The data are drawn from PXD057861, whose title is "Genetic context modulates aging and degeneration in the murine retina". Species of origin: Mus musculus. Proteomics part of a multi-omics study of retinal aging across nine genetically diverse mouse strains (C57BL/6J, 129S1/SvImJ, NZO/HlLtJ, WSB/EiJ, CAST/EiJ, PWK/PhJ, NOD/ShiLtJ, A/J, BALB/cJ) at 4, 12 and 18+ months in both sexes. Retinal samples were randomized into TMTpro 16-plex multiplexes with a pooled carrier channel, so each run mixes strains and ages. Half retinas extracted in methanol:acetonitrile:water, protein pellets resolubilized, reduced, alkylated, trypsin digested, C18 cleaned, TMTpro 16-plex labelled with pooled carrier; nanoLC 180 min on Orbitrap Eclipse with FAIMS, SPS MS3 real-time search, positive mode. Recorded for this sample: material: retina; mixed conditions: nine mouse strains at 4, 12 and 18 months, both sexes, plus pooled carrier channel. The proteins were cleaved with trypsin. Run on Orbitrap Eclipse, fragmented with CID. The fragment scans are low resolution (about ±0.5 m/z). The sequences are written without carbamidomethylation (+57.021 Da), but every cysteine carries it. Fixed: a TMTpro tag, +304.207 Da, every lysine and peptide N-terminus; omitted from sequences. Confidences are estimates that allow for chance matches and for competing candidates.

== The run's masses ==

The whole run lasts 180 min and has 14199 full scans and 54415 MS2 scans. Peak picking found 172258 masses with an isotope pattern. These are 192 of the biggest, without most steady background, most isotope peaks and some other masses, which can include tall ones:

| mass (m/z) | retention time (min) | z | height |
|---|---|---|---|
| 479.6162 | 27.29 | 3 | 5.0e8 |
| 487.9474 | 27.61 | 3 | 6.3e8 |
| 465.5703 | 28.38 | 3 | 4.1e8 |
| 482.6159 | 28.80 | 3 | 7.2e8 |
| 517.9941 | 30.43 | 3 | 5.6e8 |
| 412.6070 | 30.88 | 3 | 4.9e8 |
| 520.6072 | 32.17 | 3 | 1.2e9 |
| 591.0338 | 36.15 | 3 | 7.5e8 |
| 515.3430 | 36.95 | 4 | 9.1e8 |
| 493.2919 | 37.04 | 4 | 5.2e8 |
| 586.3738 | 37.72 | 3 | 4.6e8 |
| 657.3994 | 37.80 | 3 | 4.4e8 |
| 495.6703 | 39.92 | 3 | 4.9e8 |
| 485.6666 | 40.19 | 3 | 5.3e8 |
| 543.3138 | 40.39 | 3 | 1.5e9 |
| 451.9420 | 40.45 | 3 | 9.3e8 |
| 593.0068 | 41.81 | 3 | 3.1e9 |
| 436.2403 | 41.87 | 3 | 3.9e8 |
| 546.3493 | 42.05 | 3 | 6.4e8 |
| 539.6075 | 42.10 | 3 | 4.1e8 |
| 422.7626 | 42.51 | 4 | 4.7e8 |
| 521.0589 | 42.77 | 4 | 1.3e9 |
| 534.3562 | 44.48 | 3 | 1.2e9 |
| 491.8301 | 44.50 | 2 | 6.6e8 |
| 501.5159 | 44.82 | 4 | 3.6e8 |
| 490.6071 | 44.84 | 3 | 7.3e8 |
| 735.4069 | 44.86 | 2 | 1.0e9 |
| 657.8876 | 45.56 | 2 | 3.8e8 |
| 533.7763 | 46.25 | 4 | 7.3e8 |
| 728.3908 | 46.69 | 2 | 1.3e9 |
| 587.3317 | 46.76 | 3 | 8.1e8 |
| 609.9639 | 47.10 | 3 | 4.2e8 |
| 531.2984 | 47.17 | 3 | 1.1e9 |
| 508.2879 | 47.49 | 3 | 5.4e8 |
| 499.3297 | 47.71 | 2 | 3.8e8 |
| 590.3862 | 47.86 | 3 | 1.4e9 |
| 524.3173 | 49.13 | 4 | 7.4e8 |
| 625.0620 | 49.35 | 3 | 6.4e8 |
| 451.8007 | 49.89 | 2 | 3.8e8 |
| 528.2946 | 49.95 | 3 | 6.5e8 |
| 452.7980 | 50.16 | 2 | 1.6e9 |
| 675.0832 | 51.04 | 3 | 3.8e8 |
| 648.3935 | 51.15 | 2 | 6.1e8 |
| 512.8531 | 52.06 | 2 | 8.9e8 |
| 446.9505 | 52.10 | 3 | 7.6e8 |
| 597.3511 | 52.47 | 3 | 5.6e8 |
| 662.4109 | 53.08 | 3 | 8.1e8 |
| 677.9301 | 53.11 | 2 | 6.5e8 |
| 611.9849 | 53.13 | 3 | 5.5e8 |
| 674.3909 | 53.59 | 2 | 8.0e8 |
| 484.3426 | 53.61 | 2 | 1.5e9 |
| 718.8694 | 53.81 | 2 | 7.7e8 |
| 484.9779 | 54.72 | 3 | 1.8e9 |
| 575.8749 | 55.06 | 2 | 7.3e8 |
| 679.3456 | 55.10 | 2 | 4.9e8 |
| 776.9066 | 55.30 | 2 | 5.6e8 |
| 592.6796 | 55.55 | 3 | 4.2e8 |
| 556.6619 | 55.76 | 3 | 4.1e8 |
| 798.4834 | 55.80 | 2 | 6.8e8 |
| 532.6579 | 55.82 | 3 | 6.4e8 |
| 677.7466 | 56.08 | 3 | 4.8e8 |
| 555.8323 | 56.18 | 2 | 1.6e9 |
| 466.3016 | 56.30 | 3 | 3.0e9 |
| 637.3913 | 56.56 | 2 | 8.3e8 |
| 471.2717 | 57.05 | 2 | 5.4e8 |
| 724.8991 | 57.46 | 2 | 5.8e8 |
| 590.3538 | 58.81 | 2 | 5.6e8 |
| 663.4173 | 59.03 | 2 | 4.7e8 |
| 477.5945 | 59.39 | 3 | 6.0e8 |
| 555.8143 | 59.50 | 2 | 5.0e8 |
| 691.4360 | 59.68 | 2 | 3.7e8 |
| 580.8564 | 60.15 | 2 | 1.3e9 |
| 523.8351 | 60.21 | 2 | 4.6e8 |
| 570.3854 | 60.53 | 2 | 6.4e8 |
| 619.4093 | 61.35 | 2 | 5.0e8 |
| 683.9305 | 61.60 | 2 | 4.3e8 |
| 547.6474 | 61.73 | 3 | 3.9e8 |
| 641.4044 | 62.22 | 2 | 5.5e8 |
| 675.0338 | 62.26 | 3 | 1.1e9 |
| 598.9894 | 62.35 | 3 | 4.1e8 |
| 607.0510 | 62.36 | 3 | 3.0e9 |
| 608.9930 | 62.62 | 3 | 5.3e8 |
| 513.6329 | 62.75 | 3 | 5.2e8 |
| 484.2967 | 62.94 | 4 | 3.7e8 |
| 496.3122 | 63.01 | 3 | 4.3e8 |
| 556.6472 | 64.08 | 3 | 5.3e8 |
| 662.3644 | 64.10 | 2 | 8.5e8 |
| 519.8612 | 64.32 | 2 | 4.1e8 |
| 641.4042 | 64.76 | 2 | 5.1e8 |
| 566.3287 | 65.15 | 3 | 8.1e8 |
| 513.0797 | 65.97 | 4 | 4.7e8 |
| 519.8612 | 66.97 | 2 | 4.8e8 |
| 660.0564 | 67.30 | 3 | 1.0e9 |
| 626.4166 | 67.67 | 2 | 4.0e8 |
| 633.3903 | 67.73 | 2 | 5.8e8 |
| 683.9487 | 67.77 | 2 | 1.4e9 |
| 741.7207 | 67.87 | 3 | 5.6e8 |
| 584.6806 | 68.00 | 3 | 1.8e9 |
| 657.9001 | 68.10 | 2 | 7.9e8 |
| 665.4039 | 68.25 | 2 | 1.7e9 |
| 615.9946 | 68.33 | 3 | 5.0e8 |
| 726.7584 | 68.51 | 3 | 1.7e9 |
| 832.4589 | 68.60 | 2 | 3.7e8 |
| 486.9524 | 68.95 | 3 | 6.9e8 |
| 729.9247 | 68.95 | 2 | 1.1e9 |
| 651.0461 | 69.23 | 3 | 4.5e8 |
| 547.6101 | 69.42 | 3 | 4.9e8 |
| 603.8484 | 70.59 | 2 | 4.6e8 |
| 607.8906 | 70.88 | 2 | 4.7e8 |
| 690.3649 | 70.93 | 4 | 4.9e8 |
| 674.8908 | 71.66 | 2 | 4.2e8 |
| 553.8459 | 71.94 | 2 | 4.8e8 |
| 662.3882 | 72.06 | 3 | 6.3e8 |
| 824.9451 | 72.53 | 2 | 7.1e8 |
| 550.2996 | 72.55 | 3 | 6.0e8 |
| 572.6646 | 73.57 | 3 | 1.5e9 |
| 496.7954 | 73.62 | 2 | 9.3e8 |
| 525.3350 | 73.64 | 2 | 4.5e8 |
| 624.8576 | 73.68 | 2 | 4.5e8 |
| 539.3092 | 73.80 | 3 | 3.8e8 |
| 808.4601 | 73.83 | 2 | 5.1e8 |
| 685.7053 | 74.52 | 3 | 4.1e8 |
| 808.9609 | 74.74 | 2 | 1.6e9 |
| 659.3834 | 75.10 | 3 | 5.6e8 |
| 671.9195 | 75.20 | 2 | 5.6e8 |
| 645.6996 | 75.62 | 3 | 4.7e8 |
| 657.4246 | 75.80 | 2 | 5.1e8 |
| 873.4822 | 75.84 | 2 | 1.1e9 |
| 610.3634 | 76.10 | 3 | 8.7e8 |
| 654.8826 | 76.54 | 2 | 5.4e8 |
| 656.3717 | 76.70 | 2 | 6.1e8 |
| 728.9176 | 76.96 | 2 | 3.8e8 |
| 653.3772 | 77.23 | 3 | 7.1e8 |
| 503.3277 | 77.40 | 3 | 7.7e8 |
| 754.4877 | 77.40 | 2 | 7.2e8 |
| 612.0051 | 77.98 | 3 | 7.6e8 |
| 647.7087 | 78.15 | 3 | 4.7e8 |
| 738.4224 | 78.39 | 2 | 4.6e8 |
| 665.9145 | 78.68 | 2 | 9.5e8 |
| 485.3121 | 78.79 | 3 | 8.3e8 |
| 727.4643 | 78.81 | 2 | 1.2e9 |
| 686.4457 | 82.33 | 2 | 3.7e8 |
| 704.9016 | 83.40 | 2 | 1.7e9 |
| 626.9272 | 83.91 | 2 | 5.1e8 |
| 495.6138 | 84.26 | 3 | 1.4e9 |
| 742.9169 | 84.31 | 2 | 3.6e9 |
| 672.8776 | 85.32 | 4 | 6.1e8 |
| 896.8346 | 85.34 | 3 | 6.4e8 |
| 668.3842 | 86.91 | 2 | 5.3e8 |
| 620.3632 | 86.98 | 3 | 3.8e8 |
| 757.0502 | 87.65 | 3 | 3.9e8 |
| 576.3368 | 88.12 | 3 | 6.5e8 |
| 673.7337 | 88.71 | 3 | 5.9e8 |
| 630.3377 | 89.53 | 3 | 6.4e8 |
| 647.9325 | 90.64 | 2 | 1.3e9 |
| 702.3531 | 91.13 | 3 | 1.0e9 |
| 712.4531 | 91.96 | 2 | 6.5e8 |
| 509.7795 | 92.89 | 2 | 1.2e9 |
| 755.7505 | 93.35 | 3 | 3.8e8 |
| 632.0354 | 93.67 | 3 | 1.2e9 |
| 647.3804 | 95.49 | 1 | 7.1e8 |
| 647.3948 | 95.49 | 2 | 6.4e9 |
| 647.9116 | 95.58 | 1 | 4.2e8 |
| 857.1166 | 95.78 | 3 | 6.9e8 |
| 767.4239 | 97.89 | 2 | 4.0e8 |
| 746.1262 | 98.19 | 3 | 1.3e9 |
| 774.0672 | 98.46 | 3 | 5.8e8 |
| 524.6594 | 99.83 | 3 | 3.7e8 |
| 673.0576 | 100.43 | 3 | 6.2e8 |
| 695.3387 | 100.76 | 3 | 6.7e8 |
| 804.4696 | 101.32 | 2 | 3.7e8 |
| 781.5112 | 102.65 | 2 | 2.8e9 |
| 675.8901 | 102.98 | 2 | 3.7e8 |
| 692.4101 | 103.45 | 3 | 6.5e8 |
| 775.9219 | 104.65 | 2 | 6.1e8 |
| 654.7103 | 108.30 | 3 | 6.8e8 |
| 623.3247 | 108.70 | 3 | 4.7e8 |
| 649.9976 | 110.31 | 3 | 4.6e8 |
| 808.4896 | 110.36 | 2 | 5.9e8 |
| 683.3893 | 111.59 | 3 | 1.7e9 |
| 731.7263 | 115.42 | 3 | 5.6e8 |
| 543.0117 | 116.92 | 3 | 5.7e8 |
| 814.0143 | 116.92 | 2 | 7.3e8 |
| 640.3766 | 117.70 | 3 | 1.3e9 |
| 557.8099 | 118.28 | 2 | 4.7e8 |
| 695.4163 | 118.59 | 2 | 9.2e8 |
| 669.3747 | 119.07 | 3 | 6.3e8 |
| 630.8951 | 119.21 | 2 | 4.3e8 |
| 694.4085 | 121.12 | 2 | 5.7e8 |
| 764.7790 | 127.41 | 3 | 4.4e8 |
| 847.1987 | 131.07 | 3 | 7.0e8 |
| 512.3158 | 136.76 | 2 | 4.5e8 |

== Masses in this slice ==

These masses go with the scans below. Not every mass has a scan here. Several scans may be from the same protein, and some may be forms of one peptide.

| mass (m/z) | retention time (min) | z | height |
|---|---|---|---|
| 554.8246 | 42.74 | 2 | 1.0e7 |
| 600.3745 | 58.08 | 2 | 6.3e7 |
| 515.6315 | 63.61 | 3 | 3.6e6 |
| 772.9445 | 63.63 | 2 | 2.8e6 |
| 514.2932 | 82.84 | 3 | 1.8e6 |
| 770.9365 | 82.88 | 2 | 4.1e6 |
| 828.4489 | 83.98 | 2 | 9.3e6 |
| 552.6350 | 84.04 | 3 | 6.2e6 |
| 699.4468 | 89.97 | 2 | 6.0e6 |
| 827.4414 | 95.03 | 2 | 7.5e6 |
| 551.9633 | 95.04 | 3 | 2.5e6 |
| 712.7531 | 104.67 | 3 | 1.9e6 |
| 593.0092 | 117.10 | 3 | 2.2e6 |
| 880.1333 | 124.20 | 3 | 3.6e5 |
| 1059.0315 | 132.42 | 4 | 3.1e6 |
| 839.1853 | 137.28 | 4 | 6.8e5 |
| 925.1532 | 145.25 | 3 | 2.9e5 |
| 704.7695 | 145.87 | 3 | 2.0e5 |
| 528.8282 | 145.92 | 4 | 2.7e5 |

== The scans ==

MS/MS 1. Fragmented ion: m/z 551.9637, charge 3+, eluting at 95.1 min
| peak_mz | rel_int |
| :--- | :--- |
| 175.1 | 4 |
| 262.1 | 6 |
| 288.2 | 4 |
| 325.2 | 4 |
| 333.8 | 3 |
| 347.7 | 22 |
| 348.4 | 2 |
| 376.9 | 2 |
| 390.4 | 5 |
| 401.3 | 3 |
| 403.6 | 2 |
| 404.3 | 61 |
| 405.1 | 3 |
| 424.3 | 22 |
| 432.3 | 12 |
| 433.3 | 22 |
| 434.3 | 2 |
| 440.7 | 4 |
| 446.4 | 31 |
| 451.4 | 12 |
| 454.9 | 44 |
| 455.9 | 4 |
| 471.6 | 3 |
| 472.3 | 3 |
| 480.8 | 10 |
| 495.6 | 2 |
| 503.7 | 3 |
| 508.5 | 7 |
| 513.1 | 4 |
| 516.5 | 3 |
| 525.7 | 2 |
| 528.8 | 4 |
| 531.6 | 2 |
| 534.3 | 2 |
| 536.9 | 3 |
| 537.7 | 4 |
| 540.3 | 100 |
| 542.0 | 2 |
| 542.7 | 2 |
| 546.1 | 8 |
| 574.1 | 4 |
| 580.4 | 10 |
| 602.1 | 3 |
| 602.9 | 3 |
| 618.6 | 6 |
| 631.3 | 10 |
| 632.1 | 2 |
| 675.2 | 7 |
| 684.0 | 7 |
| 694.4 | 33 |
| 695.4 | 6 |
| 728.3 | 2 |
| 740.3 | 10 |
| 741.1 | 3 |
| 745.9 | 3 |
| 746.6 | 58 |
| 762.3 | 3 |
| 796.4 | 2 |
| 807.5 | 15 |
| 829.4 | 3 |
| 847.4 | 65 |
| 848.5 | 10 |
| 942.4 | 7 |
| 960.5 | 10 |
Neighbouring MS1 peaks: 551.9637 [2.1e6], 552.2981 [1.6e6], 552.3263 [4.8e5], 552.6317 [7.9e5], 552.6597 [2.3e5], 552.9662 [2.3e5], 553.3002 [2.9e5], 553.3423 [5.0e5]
Interpreted peaks:
y(1) +R	175.1
y(2) +L	288.2
y(3) +L	401.3
y(4) +D	516.5
y(5) +D	631.3
y(7) +TD	847.4
y(7)^2	424.3
y(8) +L	960.5
y(8)^2	480.8
b(1) +Q	433.3
b(2) +F	580.4
b(3) +N	694.4
b(3)^2	347.7
b(4) +L	807.5
b(4)^2	404.3
b(5)^2 +T	454.9
b(9)^2	684.0
b(10)^2 +L	740.3
y(6)-18	728.3
y(7)-18	829.4
b(1) iso1	434.3
y(5) iso1	632.1
b(3) iso1	695.4
y(7) iso1	848.5
Leading candidate: QFNLTDDDLLR (99%)
From: 1,4-alpha-glucan-branching enzyme (Gbe1, Q9D6Y9)

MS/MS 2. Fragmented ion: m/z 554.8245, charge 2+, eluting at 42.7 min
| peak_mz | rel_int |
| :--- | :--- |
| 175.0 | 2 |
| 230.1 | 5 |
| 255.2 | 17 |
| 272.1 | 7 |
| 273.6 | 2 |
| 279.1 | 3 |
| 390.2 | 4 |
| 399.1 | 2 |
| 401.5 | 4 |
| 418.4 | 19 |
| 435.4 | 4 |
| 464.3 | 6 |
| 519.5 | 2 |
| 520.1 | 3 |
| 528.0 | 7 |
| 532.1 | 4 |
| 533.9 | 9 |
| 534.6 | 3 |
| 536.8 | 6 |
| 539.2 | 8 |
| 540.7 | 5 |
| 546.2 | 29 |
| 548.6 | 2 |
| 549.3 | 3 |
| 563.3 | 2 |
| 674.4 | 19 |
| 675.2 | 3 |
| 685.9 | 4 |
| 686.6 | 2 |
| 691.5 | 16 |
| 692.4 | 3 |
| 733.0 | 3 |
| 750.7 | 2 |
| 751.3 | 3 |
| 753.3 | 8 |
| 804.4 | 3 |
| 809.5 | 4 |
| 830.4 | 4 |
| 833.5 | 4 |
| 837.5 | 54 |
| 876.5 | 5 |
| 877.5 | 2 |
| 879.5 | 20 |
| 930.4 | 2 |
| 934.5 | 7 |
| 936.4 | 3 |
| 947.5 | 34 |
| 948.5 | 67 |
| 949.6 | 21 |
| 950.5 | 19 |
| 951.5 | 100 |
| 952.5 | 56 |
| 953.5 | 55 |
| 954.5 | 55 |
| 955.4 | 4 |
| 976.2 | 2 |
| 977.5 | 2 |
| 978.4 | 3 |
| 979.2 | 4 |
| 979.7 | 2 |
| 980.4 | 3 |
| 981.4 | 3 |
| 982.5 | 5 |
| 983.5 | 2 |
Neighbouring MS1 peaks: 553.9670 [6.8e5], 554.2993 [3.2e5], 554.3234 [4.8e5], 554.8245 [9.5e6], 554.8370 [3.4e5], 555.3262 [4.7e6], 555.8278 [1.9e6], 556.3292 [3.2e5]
Interpreted peaks: none
Leading candidate: no peptide assigned

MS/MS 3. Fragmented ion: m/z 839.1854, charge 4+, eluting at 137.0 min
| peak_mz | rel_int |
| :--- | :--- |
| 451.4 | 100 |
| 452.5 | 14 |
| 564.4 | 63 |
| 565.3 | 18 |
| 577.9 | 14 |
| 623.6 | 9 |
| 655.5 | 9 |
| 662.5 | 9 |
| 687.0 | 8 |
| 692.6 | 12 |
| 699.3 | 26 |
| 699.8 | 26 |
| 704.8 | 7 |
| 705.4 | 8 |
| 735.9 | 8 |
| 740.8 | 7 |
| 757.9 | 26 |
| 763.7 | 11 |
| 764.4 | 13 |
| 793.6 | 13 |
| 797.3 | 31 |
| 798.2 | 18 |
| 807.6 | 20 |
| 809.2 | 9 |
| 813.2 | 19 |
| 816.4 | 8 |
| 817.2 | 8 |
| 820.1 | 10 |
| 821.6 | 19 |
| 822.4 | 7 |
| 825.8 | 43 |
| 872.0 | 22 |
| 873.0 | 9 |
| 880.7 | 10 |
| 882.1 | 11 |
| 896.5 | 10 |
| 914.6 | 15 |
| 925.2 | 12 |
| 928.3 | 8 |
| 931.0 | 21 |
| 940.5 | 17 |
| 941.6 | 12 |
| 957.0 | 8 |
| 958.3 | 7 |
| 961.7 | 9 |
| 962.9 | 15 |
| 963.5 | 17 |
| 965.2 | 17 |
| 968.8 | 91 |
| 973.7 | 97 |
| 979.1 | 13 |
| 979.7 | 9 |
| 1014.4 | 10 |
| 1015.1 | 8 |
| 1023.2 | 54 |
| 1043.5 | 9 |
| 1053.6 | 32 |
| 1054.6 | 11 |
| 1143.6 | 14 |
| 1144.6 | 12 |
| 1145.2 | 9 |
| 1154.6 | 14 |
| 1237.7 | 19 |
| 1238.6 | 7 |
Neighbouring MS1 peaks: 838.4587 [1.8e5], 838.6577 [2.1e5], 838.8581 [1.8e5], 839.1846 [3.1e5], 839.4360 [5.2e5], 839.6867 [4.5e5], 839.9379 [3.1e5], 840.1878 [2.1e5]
Interpreted peaks:
y(1) +K	451.4
y(2) +I	564.4
y(3) +Q	692.6
y(4) +T	793.6
y(8)^2	655.5
y(9)^2 +V	704.8
y(11)^2 +NA	797.3
y(13)^2 +SF	914.6
y(14)^2 +E	979.1
y(15)^2 +E	1043.5
b(3) +ILM	662.5
b(5) +YD	940.5
b(6) +I	1053.6
b(11)^2	807.6
b(14)^2 +FNA	973.7
b(15)^2 +V	1023.2
b(18)^2 +QDW	1237.7
b(12)-18^2	872.0
y(1) iso1	452.5
y(2) iso1	565.3
b(5) iso1	941.6
b(6) iso1	1054.6
Leading candidate: ILMYDITNEESFNAVQDWSTQIK (99%)
From: Ras-related protein Rab-3A (Rab3a, P63011) (or a close relative)

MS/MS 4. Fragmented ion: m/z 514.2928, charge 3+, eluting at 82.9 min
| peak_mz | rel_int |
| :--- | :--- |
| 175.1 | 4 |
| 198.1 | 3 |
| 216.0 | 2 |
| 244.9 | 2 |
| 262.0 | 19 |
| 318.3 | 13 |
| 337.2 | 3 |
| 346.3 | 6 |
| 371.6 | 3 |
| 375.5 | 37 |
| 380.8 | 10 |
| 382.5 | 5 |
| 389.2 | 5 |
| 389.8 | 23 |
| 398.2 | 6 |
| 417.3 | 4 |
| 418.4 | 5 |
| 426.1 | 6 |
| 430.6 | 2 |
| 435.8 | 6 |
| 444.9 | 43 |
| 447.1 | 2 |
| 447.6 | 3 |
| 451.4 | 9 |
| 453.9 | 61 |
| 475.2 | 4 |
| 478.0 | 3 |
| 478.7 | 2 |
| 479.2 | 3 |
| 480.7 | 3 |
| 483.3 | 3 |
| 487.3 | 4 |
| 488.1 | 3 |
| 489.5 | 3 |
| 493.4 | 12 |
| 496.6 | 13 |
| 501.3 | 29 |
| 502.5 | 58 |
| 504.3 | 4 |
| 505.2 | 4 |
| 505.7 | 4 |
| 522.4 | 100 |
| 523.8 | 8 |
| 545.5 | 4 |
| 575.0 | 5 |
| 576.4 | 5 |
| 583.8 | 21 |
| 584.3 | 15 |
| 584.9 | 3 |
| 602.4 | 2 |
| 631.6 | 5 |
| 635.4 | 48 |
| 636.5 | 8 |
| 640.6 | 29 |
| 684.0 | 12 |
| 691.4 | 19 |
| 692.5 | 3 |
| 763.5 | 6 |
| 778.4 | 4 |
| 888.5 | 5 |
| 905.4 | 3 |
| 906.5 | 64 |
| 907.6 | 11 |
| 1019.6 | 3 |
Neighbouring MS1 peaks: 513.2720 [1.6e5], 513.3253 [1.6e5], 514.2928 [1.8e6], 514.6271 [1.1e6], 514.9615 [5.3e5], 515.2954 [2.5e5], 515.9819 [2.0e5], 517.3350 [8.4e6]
Interpreted peaks:
y(1) +R	175.1
y(4) +FIS	522.4
y(5) +I	635.4
y(5)^2	318.3
y(6) +Q	763.5
y(6)^2	382.5
y(8)^2 +DS	483.3
b(1) +L	418.4
b(3) +GT	576.4
b(4) +D	691.4
b(5) +S	778.4
b(5)^2	389.8
b(6) +Q	906.5
b(6)^2	453.9
b(7) +I	1019.6
b(8)^2 +F	583.8
b(9)^2 +I	640.6
b(10)^2 +S	684.0
y(4)-18	504.3
b(5)-18^2	380.8
b(6)-18^2	444.9
b(7)-18^2	501.3
y(4)^2 or y(2)	262.0
y(5) iso1	636.5
b(4) iso1	692.5
b(6) iso1	907.6
Leading candidate: LGTDSQIFISR (99%)
From: Rab GDP dissociation inhibitor beta (Gdi2, Q61598)

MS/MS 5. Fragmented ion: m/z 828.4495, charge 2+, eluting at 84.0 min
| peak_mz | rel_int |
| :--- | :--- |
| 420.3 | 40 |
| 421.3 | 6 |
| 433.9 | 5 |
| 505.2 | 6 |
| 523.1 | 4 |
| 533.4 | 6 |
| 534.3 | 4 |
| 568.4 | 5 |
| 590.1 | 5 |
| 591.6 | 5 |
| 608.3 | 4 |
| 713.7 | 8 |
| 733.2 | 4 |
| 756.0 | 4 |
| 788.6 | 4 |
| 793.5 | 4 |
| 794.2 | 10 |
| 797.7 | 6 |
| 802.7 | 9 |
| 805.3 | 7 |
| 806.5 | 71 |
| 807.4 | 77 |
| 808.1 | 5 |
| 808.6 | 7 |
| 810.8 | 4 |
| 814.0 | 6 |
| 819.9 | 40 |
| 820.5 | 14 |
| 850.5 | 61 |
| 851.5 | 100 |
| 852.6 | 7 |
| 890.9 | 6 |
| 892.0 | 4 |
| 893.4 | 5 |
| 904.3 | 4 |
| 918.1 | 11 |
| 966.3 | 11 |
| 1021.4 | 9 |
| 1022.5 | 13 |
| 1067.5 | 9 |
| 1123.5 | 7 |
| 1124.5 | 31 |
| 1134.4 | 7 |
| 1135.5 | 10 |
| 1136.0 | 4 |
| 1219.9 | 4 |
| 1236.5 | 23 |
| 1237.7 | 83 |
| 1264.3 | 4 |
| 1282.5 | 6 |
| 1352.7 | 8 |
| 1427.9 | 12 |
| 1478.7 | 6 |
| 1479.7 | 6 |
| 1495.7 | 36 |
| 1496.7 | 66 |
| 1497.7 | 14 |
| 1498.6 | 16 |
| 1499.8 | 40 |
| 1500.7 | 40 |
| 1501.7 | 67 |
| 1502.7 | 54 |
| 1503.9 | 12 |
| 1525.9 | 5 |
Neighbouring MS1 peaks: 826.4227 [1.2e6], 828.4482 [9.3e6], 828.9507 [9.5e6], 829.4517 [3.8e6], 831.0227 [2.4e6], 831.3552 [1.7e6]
Relative to scan 4, the neutral mass is about 115.03 Da heavier. Moved by the same mass: scan 4's b(1) to 533.4 (b(2) here), b(4) to 806.5 (b(5) here), b(5) to 893.4 (b(6) here), b(6) to 1021.4 (b(7) here).
Interpreted peaks:
y(7)	850.5
y(10) +GTD	1123.5
y(11) +L	1236.5
b(1) +D	420.3
b(2) +L	533.4
b(5) +GTD	806.5
b(6) +S	893.4
b(7) +Q	1021.4
b(5)-18	788.6
prec-18^2	819.9
b(1) iso1	421.3
Leading candidate: DLGTDSQIFISR (98%)
From: Rab GDP dissociation inhibitor beta (Gdi2, Q61598)

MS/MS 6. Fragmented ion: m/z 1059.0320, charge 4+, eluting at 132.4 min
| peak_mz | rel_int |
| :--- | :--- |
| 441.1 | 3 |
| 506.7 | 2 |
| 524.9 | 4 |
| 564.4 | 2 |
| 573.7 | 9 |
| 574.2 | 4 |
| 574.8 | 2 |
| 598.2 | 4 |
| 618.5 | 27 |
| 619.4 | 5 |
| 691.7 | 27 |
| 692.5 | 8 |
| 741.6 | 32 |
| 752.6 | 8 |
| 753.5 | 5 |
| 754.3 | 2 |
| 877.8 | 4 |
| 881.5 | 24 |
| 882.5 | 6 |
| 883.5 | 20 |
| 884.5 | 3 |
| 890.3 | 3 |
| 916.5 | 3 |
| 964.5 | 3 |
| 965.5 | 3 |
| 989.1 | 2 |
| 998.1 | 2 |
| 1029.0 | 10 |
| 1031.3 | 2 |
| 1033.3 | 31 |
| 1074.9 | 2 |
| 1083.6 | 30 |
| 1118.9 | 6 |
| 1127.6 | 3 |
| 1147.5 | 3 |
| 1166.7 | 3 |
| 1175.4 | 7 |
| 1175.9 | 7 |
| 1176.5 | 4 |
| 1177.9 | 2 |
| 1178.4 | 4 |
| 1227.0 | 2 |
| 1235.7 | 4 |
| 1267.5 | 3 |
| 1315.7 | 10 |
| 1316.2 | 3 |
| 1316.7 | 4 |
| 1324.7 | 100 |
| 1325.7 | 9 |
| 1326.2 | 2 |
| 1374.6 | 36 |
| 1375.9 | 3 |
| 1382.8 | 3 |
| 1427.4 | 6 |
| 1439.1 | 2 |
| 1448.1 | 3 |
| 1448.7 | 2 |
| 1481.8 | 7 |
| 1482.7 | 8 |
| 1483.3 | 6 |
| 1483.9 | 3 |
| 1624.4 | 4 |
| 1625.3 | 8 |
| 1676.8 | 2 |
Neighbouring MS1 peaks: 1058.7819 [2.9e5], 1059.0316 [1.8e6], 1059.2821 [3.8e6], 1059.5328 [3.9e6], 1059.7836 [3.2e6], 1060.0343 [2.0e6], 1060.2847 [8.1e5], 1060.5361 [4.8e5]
Interpreted peaks: none
Leading candidate: unknown

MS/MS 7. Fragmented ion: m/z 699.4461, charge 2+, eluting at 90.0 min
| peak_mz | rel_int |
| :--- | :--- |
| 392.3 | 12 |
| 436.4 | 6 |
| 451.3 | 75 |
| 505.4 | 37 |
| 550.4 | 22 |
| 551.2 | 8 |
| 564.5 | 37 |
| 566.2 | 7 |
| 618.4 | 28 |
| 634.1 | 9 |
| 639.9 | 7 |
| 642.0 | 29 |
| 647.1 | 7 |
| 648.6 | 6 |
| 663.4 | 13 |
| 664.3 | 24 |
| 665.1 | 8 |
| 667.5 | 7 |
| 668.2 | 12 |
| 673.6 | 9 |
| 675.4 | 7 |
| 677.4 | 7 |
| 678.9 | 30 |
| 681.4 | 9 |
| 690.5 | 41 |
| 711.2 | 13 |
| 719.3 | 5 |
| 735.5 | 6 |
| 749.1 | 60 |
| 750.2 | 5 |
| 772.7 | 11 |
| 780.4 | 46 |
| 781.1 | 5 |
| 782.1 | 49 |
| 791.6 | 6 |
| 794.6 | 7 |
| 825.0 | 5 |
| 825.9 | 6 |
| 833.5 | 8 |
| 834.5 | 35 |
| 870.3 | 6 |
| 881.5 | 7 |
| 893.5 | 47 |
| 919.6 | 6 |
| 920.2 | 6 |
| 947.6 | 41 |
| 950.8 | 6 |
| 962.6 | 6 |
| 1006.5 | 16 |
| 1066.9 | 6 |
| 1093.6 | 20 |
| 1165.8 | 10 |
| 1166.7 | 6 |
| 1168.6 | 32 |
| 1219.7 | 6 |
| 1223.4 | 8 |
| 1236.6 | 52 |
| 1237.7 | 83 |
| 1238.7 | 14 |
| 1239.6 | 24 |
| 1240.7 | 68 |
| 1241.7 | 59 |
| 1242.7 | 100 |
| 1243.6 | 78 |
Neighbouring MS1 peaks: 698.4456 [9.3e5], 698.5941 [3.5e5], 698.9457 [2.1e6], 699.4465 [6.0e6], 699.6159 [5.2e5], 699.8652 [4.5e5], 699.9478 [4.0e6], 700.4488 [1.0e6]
Interpreted peaks:
y(1) +K	451.3
y(2) +L	564.5
y(4) +SE	780.4
y(5) +L	893.5
y(6) +I	1006.5
b(1) +S	392.3
b(2) +I	505.4
b(3) +L	618.4
b(5) +SE	834.5
b(6) +L	947.6
y(3)-18	675.4
a(4)	677.4
a(6)	919.6
prec-18^2	690.5
Leading candidate: SILSELK (50%) or SLLSELK (10%)
These differ only by I and L, which have the same mass.
From: Xaa-Pro aminopeptidase 1 (Xpnpep1, Q6P1B1) (or a close relative), if the peptide is right

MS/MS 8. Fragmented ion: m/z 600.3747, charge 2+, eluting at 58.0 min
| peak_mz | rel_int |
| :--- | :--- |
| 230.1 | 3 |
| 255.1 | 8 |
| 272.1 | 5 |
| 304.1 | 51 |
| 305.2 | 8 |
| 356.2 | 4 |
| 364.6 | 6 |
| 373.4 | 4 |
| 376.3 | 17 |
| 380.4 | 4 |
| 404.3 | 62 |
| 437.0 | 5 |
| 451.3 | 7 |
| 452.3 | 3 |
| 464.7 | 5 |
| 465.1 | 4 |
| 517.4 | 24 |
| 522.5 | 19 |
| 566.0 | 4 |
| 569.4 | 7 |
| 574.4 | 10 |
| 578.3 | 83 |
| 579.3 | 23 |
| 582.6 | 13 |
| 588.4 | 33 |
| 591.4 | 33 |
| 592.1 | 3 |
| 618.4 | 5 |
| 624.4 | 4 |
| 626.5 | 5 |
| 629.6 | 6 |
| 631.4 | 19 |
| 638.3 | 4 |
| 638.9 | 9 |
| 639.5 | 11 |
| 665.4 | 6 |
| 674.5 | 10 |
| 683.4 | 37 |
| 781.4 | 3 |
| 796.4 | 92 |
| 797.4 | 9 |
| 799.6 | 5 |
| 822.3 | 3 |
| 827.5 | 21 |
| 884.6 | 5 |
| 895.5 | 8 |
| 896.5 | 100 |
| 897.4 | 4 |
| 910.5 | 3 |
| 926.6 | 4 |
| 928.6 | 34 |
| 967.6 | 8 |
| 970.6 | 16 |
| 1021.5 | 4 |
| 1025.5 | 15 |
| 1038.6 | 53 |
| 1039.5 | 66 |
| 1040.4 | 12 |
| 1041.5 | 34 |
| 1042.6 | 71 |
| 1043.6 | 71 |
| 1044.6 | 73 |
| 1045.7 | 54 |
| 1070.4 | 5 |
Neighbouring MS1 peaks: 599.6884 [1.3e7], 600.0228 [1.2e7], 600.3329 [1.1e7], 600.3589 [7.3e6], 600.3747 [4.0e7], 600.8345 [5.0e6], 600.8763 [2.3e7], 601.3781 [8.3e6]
Interpreted peaks:
y(2) +PR	272.1
y(5) +PVT	569.4
y(7) +GG	683.4
y(8) +I	796.4
b(1) +V	404.3
b(2) +I	517.4
b(3) +G	574.4
b(4) +G	631.4
b(6) +PV	827.5
b(7) +T	928.6
b(8) +P	1025.5
y(2)-17	255.1
y(3)-17	356.2
y(7)-18	665.4
a(1)	376.3
a(6)	799.6
prec-18^2	591.4
y(8) iso1	797.4
Leading candidate: VIGGPVTPR (99%)
From: Retinal rod rhodopsin-sensitive cGMP 3',5'-cyclic phosphodiesterase subunit gamma (Pde6g, P09174)

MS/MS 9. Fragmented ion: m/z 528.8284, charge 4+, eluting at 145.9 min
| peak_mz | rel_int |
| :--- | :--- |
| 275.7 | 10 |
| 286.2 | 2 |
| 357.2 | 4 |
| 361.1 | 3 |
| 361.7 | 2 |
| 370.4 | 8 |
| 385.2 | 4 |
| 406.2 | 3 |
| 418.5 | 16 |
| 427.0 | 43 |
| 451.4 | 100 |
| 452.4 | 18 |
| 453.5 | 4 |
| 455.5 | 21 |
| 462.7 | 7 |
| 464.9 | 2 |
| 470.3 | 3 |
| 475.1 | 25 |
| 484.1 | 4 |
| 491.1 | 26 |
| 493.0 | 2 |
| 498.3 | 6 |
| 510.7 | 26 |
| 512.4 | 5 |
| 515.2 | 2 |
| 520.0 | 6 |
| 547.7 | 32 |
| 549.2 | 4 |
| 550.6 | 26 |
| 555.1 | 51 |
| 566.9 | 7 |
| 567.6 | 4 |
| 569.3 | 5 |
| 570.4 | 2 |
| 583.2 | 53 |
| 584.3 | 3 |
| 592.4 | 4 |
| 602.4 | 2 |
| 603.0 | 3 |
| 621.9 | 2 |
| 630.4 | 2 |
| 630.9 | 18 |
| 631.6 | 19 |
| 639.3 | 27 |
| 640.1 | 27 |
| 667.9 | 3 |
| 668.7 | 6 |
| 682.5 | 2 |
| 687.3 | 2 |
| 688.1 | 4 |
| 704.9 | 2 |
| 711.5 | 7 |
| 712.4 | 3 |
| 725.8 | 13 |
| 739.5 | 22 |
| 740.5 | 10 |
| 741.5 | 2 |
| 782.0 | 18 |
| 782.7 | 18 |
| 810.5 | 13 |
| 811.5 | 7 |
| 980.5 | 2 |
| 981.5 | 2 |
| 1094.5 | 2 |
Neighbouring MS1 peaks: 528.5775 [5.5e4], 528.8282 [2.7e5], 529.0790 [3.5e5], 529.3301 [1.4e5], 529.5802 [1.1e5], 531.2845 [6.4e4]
Interpreted peaks:
y(1) +K	451.4
y(2) +V	550.6
y(6)^2	475.1
y(7)^2 +A	510.7
y(8)^2 +I	566.9
b(1) +L	418.5
b(3) +SS	592.4
b(4) +F	739.5
b(4)^2	370.4
b(5)^2 +I	427.0
b(6)^2 +G	455.5
b(7) +A	980.5
b(7)^2	491.1
b(8)^2 +I	547.7
b(9)^2 +A	583.2
b(10)^2 +I	639.3
b(12)^2 +GD	725.8
b(13)^2 +L	782.0
y(1) iso1	452.4
b(4) iso1	740.5
Leading candidate: LSSFIGAIAIGDLVK (99%)
From: T-complex protein 1 subunit beta (Cct2, P80314)

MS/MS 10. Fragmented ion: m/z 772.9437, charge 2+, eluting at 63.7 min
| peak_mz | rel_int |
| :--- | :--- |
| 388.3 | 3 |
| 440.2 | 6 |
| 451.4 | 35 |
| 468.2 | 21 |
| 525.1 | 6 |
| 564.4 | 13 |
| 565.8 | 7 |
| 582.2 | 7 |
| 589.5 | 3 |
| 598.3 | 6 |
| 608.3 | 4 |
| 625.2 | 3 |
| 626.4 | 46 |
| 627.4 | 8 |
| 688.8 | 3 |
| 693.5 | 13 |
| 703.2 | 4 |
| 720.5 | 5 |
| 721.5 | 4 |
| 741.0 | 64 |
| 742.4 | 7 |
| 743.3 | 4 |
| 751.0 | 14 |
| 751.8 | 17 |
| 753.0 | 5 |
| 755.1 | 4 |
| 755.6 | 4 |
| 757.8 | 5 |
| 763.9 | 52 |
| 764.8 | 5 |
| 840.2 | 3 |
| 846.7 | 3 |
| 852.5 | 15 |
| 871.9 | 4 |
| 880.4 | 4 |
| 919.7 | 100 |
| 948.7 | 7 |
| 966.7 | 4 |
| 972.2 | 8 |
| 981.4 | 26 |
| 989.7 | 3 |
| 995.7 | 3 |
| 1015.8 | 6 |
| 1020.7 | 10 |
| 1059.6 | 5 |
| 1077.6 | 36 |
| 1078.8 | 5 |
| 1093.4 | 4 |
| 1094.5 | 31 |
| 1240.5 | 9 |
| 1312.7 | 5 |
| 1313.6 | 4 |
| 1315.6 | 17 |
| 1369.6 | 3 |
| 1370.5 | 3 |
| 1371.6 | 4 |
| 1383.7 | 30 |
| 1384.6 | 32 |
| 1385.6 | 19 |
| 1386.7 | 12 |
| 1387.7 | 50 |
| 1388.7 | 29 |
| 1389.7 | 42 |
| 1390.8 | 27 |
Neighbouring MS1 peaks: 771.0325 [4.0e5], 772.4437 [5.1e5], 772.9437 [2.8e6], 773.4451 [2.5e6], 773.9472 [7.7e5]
Interpreted peaks:
y(1) +K	451.4
y(2) +L	564.4
y(3) +E	693.5
y(5) +PE	919.7
y(6) +T	1020.7
y(7) +G	1077.6
b(1) +Y	468.2
b(3) +GT	626.4
b(5) +PE	852.5
b(6) +E	981.4
b(7) +L	1094.5
y(7)-18	1059.6
b(3)-18	608.3
a(1)	440.2
a(3)	598.3
prec-18^2	763.9
b(3) iso1	627.4
Leading candidate: YGTPEELK (99%)
From: 1,4-alpha-glucan-branching enzyme (Gbe1, Q9D6Y9)

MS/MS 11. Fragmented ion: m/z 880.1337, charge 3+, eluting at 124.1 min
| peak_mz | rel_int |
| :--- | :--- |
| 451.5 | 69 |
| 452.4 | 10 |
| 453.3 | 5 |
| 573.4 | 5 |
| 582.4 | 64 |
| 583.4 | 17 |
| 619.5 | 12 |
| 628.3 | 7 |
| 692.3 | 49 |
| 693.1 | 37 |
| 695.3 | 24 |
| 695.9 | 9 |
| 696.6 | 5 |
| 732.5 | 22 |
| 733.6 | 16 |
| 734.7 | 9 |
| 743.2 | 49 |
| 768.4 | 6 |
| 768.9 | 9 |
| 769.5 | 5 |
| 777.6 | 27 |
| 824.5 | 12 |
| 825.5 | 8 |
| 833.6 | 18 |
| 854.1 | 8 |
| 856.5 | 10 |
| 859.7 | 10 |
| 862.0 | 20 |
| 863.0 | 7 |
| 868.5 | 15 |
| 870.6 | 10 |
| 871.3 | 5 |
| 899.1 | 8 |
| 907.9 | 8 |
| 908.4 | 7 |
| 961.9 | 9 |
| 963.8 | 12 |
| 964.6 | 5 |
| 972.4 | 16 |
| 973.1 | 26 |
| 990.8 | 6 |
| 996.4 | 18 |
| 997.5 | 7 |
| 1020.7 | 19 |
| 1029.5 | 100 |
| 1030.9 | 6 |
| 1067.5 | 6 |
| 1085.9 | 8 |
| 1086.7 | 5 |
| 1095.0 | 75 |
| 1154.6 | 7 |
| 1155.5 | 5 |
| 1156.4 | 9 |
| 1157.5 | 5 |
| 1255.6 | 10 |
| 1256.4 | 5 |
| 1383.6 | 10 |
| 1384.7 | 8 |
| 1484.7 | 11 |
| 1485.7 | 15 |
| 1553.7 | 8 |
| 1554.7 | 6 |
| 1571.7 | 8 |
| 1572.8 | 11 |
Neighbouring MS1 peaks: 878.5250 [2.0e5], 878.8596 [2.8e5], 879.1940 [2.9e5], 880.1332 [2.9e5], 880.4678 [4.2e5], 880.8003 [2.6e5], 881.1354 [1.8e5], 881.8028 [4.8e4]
Interpreted peaks:
y(1) +K	451.5
y(2) +M	582.4
y(3) +L	695.3
y(4) +E	824.5
y(6) +WG	1067.5
y(7) +S	1154.6
y(8) +T	1255.6
y(8)^2	628.3
b(4)	619.5
b(5) +L	732.5
b(6) +T	833.6
b(7) +Y	996.4
b(8) +C	1156.4
b(10) +NL	1383.6
b(10)^2	692.3
b(11) +T	1484.7
b(11)^2	743.2
b(12) +S	1571.7
b(14)^2 +WG	907.9
b(15)^2 +E	972.4
b(16)^2 +L	1029.5
b(17)^2 +M	1095.0
b(12)-18^2	777.6
b(13)-18^2	870.6
b(14)-18^2	899.1
y(1) iso1	452.4
y(2) iso1	583.4
b(7) iso1	997.5
y(7) iso1	1155.5
b(8) iso1	1157.5
y(8) iso1	1256.4
b(10) iso1	1384.7
Leading candidate: TGGVLTYCNLTSWGELMK (99%)
From: Guanidinoacetate N-methyltransferase (Gamt, O35969)

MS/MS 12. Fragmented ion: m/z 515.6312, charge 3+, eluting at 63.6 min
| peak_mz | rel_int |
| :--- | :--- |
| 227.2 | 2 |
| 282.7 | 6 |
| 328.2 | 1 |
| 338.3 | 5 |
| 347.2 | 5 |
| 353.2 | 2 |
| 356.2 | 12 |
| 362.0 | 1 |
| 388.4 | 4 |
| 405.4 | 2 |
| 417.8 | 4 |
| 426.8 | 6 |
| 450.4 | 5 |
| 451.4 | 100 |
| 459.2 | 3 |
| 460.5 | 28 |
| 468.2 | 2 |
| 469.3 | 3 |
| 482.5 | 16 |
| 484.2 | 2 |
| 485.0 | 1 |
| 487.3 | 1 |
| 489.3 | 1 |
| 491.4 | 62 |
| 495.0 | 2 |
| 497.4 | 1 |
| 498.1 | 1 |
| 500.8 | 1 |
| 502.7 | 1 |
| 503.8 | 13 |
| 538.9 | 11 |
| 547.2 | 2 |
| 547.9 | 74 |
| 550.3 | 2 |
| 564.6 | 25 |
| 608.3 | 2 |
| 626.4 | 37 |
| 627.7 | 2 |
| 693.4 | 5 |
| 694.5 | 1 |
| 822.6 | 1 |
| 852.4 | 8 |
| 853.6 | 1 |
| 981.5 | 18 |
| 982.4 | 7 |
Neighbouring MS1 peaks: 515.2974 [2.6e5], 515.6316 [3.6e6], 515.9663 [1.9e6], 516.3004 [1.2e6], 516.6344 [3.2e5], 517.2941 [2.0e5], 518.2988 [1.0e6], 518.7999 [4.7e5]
Same neutral mass as scan 10, at another charge and at about the same time. Recurring here: that scan's b(3), b(5), b(6), y(1), y(2) and y(3).
Interpreted peaks:
y(1) +K	451.4
y(2) +L	564.6
y(2)^2	282.7
y(3) +E	693.4
y(3)^2	347.2
y(5)^2 +PE	460.5
b(3) +YGT	626.4
b(5) +PE	852.4
b(5)^2	426.8
b(6) +E	981.5
b(6)^2	491.4
b(7)^2 +L	547.9
b(5)-18^2	417.8
b(6)-18^2	482.5
b(7)-18^2	538.9
y(3) iso1	694.5
b(5) iso1	853.6
b(6) iso1	982.4
Leading candidate: YGTPEELK (99%)
From: 1,4-alpha-glucan-branching enzyme (Gbe1, Q9D6Y9)

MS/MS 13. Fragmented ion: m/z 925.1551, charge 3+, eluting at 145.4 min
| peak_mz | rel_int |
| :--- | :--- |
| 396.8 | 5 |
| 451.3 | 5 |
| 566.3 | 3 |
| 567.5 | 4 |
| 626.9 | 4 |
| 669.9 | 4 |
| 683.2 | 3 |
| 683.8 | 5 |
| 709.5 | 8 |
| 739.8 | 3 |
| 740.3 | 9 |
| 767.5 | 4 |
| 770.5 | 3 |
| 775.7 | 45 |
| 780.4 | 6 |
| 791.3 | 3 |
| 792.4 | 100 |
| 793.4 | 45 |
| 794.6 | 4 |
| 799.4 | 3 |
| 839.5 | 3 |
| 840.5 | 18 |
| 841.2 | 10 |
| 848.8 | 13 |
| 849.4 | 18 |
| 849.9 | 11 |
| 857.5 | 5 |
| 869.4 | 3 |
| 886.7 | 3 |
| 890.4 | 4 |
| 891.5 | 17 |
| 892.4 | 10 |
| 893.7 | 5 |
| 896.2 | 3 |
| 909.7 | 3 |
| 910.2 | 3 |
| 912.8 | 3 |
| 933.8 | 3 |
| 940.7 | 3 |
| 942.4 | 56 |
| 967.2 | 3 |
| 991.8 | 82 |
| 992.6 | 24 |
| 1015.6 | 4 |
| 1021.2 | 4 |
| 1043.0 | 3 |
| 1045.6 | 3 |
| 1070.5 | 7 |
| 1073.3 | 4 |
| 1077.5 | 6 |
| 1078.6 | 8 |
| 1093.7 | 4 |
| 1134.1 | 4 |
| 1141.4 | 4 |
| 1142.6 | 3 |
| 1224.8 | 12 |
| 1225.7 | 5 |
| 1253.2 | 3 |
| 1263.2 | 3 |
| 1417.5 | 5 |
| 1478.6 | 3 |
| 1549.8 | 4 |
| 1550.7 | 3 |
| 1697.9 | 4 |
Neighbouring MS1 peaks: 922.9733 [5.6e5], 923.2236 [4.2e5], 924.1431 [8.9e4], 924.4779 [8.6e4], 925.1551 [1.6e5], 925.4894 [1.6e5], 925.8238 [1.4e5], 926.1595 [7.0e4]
Interpreted peaks:
y(1) +K	451.3
y(2) +D	566.3
y(4) +PE	792.4
y(4)^2	396.8
y(5) +V	891.5
y(6) +W	1077.5
y(7) +F	1224.8
b(4)	840.5
b(9)^2	626.9
b(10)^2 +I	683.2
b(11)^2 +I	740.3
b(12) +A	1549.8
b(12)^2	775.7
b(13)^2 +F	849.4
b(14)^2 +W	942.4
b(15)^2 +V	991.8
y(4) iso1	793.4
y(5) iso1	892.4
y(7) iso1	1225.7
b(12) iso1	1550.7
Leading candidate: DFSWSPGGNIIAFWVPEDK (99%)
From: Eukaryotic translation initiation factor 3 subunit B (Eif3b, Q8JZQ9)

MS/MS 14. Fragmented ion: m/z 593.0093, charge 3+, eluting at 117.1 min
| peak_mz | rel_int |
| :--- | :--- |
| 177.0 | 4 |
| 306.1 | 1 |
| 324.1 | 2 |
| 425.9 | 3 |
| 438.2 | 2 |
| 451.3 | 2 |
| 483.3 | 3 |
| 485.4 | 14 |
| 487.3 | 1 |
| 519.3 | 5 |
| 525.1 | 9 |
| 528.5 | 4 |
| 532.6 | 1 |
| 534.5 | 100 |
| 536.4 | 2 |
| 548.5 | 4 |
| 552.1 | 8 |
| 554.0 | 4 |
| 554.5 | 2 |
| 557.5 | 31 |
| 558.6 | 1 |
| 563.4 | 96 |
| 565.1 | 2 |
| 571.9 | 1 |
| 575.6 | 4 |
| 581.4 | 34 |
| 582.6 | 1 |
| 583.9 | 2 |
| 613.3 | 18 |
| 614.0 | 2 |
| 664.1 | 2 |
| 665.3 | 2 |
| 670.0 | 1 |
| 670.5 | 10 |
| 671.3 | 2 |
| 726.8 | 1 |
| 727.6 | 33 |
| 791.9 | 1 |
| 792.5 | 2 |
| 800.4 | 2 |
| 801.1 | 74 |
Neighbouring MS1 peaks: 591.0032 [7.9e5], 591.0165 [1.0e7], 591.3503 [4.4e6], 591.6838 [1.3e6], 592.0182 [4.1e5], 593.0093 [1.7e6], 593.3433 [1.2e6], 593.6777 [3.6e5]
Interpreted peaks:
y(2) +SA	177.0
y(5) +NNF	552.1
b(2)^2 +LK	425.9
b(3)^2 +D	483.3
b(5)^2 +FL	613.3
b(6)^2 +N	670.5
b(7)^2 +N	727.6
b(8)^2 +F	801.1
Leading candidate: LKDFLNNFSA (99%)
From: Lysophospholipase D GDPD1 (Gdpd1, Q9CRY7)

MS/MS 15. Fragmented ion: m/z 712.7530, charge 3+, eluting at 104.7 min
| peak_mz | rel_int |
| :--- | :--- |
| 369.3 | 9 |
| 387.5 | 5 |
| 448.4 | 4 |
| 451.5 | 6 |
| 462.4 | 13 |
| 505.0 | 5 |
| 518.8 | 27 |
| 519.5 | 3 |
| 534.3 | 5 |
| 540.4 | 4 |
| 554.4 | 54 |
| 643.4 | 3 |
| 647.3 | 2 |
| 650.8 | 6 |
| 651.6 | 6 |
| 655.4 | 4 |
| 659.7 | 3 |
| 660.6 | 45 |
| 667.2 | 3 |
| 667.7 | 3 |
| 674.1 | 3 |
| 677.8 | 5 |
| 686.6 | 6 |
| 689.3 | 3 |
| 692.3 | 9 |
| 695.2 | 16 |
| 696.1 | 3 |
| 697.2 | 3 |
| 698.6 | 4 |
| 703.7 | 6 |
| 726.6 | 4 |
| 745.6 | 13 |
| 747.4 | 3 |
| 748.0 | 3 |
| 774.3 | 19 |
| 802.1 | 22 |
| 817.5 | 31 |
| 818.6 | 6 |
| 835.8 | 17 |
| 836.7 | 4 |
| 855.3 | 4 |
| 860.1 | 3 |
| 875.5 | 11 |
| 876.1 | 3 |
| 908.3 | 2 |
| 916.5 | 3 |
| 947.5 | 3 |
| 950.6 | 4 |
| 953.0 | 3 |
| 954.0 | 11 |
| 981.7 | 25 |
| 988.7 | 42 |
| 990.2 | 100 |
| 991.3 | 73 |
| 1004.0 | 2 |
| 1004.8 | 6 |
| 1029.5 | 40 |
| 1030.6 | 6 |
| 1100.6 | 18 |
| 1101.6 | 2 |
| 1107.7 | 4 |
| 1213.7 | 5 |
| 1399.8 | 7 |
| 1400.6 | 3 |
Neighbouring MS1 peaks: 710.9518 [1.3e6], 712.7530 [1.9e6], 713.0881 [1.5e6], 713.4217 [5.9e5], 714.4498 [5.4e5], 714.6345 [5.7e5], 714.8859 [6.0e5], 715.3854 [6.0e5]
Interpreted peaks:
y(4)	534.3
y(5) +I	647.3
y(7) +GL	817.5
y(9) +PD	1029.5
y(10) +A	1100.6
y(11) +L	1213.7
y(12) +W	1399.8
b(2)^2 +KW	462.4
b(3)^2 +L	518.8
b(4) +A	1107.7
b(4)^2	554.4
b(6)^2 +PD	660.6
b(8)^2 +GL	745.6
b(9)^2 +I	802.1
b(10)^2 +F	875.5
b(12)^2 +PD	981.7
b(1)^2 or y(3)-18	369.3
y(7) iso1	818.6
y(9) iso1	1030.6
y(10) iso1	1101.6
y(12) iso1	1400.6
Leading candidate: KWLAPDGLIFPDR (99%)
From: Protein arginine N-methyltransferase 1 (Prmt1, Q9JIF0)

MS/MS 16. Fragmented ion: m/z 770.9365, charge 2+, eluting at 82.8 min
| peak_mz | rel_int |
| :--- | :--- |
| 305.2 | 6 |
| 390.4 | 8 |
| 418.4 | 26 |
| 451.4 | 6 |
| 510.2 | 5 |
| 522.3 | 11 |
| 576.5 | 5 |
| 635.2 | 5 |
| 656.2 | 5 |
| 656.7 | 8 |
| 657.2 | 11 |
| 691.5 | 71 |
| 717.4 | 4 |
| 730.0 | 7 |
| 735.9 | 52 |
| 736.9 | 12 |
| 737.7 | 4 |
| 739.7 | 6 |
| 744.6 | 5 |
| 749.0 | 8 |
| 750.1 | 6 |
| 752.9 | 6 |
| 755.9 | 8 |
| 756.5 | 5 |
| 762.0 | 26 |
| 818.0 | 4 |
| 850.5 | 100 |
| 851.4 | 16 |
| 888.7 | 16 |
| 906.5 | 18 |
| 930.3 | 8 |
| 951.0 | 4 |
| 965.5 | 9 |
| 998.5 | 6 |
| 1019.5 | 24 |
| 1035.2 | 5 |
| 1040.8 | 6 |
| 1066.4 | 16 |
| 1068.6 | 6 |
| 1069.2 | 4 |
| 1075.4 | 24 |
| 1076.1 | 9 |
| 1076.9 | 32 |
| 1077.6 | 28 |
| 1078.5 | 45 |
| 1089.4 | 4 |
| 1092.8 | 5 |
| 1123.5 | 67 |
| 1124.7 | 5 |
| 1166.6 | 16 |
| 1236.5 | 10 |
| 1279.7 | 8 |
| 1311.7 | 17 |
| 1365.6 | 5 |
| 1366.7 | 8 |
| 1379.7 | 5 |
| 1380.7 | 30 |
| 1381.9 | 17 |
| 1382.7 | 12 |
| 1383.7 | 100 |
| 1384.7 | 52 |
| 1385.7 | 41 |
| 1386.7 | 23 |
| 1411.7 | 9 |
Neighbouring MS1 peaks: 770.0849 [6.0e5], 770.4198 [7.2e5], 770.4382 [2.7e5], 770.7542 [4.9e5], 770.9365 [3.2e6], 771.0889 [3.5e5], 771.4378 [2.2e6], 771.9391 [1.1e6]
The same neutral mass as scan 4, in a different charge state and at about the same time. The peaks in common include that scan's b(1), b(3), b(4), b(6), b(7), y(4) and y(5).
Interpreted peaks:
y(4)	522.3
y(5) +I	635.2
y(7) +SQ	850.5
y(8) +D	965.5
y(9) +T	1066.4
y(10) +G	1123.5
b(1) +L	418.4
b(3) +GT	576.5
b(4) +D	691.5
b(6) +SQ	906.5
b(7) +I	1019.5
b(8) +F	1166.6
b(9) +I	1279.7
b(10) +S	1366.7
a(1)	390.4
prec-18^2	762.0
y(7) iso1	851.4
y(10) iso1	1124.7
Leading candidate: LGTDSQIFISR (99%)
From: Rab GDP dissociation inhibitor beta (Gdi2, Q61598)

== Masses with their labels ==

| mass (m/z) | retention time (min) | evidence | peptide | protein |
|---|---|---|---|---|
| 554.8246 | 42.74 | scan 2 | no label | - |
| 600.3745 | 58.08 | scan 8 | VIGGPVTPR | Pde6g |
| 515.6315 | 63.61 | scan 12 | YGTPEELK | Gbe1 |
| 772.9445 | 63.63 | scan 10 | YGTPEELK | Gbe1 |
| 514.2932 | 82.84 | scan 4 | LGTDSQIFISR | Gdi2 |
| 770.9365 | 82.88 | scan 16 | LGTDSQIFISR | Gdi2 |
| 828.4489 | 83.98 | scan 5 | DLGTDSQIFISR | Gdi2 |
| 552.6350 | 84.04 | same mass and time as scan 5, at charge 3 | DLGTDSQIFISR | Gdi2 |
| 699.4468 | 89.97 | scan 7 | SILSELK (uncertain) | Xpnpep1 (or a close relative), if the peptide is right |
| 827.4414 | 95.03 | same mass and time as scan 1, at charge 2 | QFNLTDDDLLR | Gbe1 |
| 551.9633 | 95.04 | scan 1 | QFNLTDDDLLR | Gbe1 |
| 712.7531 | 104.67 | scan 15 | KWLAPDGLIFPDR | Prmt1 |
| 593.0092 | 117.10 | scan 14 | LKDFLNNFSA | Gdpd1 |
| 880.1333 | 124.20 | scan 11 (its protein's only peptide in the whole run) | TGGVLTYCNLTSWGELMK | Gamt (rests on one peptide) |
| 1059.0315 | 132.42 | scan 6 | no label | - |
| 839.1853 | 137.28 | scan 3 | ILMYDITNEESFNAVQDWSTQIK | Rab3a (or a close relative) |
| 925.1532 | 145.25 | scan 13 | DFSWSPGGNIIAFWVPEDK | Eif3b |
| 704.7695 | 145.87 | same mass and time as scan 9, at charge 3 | LSSFIGAIAIGDLVK | Cct2 |
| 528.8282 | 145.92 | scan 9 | LSSFIGAIAIGDLVK | Cct2 |

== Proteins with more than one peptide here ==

- Scans 1, 10 and 12: 2 peptides of 1,4-alpha-glucan-branching enzyme (Gbe1, Q9D6Y9). These scans cover residues 263-270 and 566-576 of its 702 residues.
- Scans 4, 5 and 16: 2 peptides of Rab GDP dissociation inhibitor beta (Gdi2, Q61598). These scans cover residues 391-402 of its 445 residues.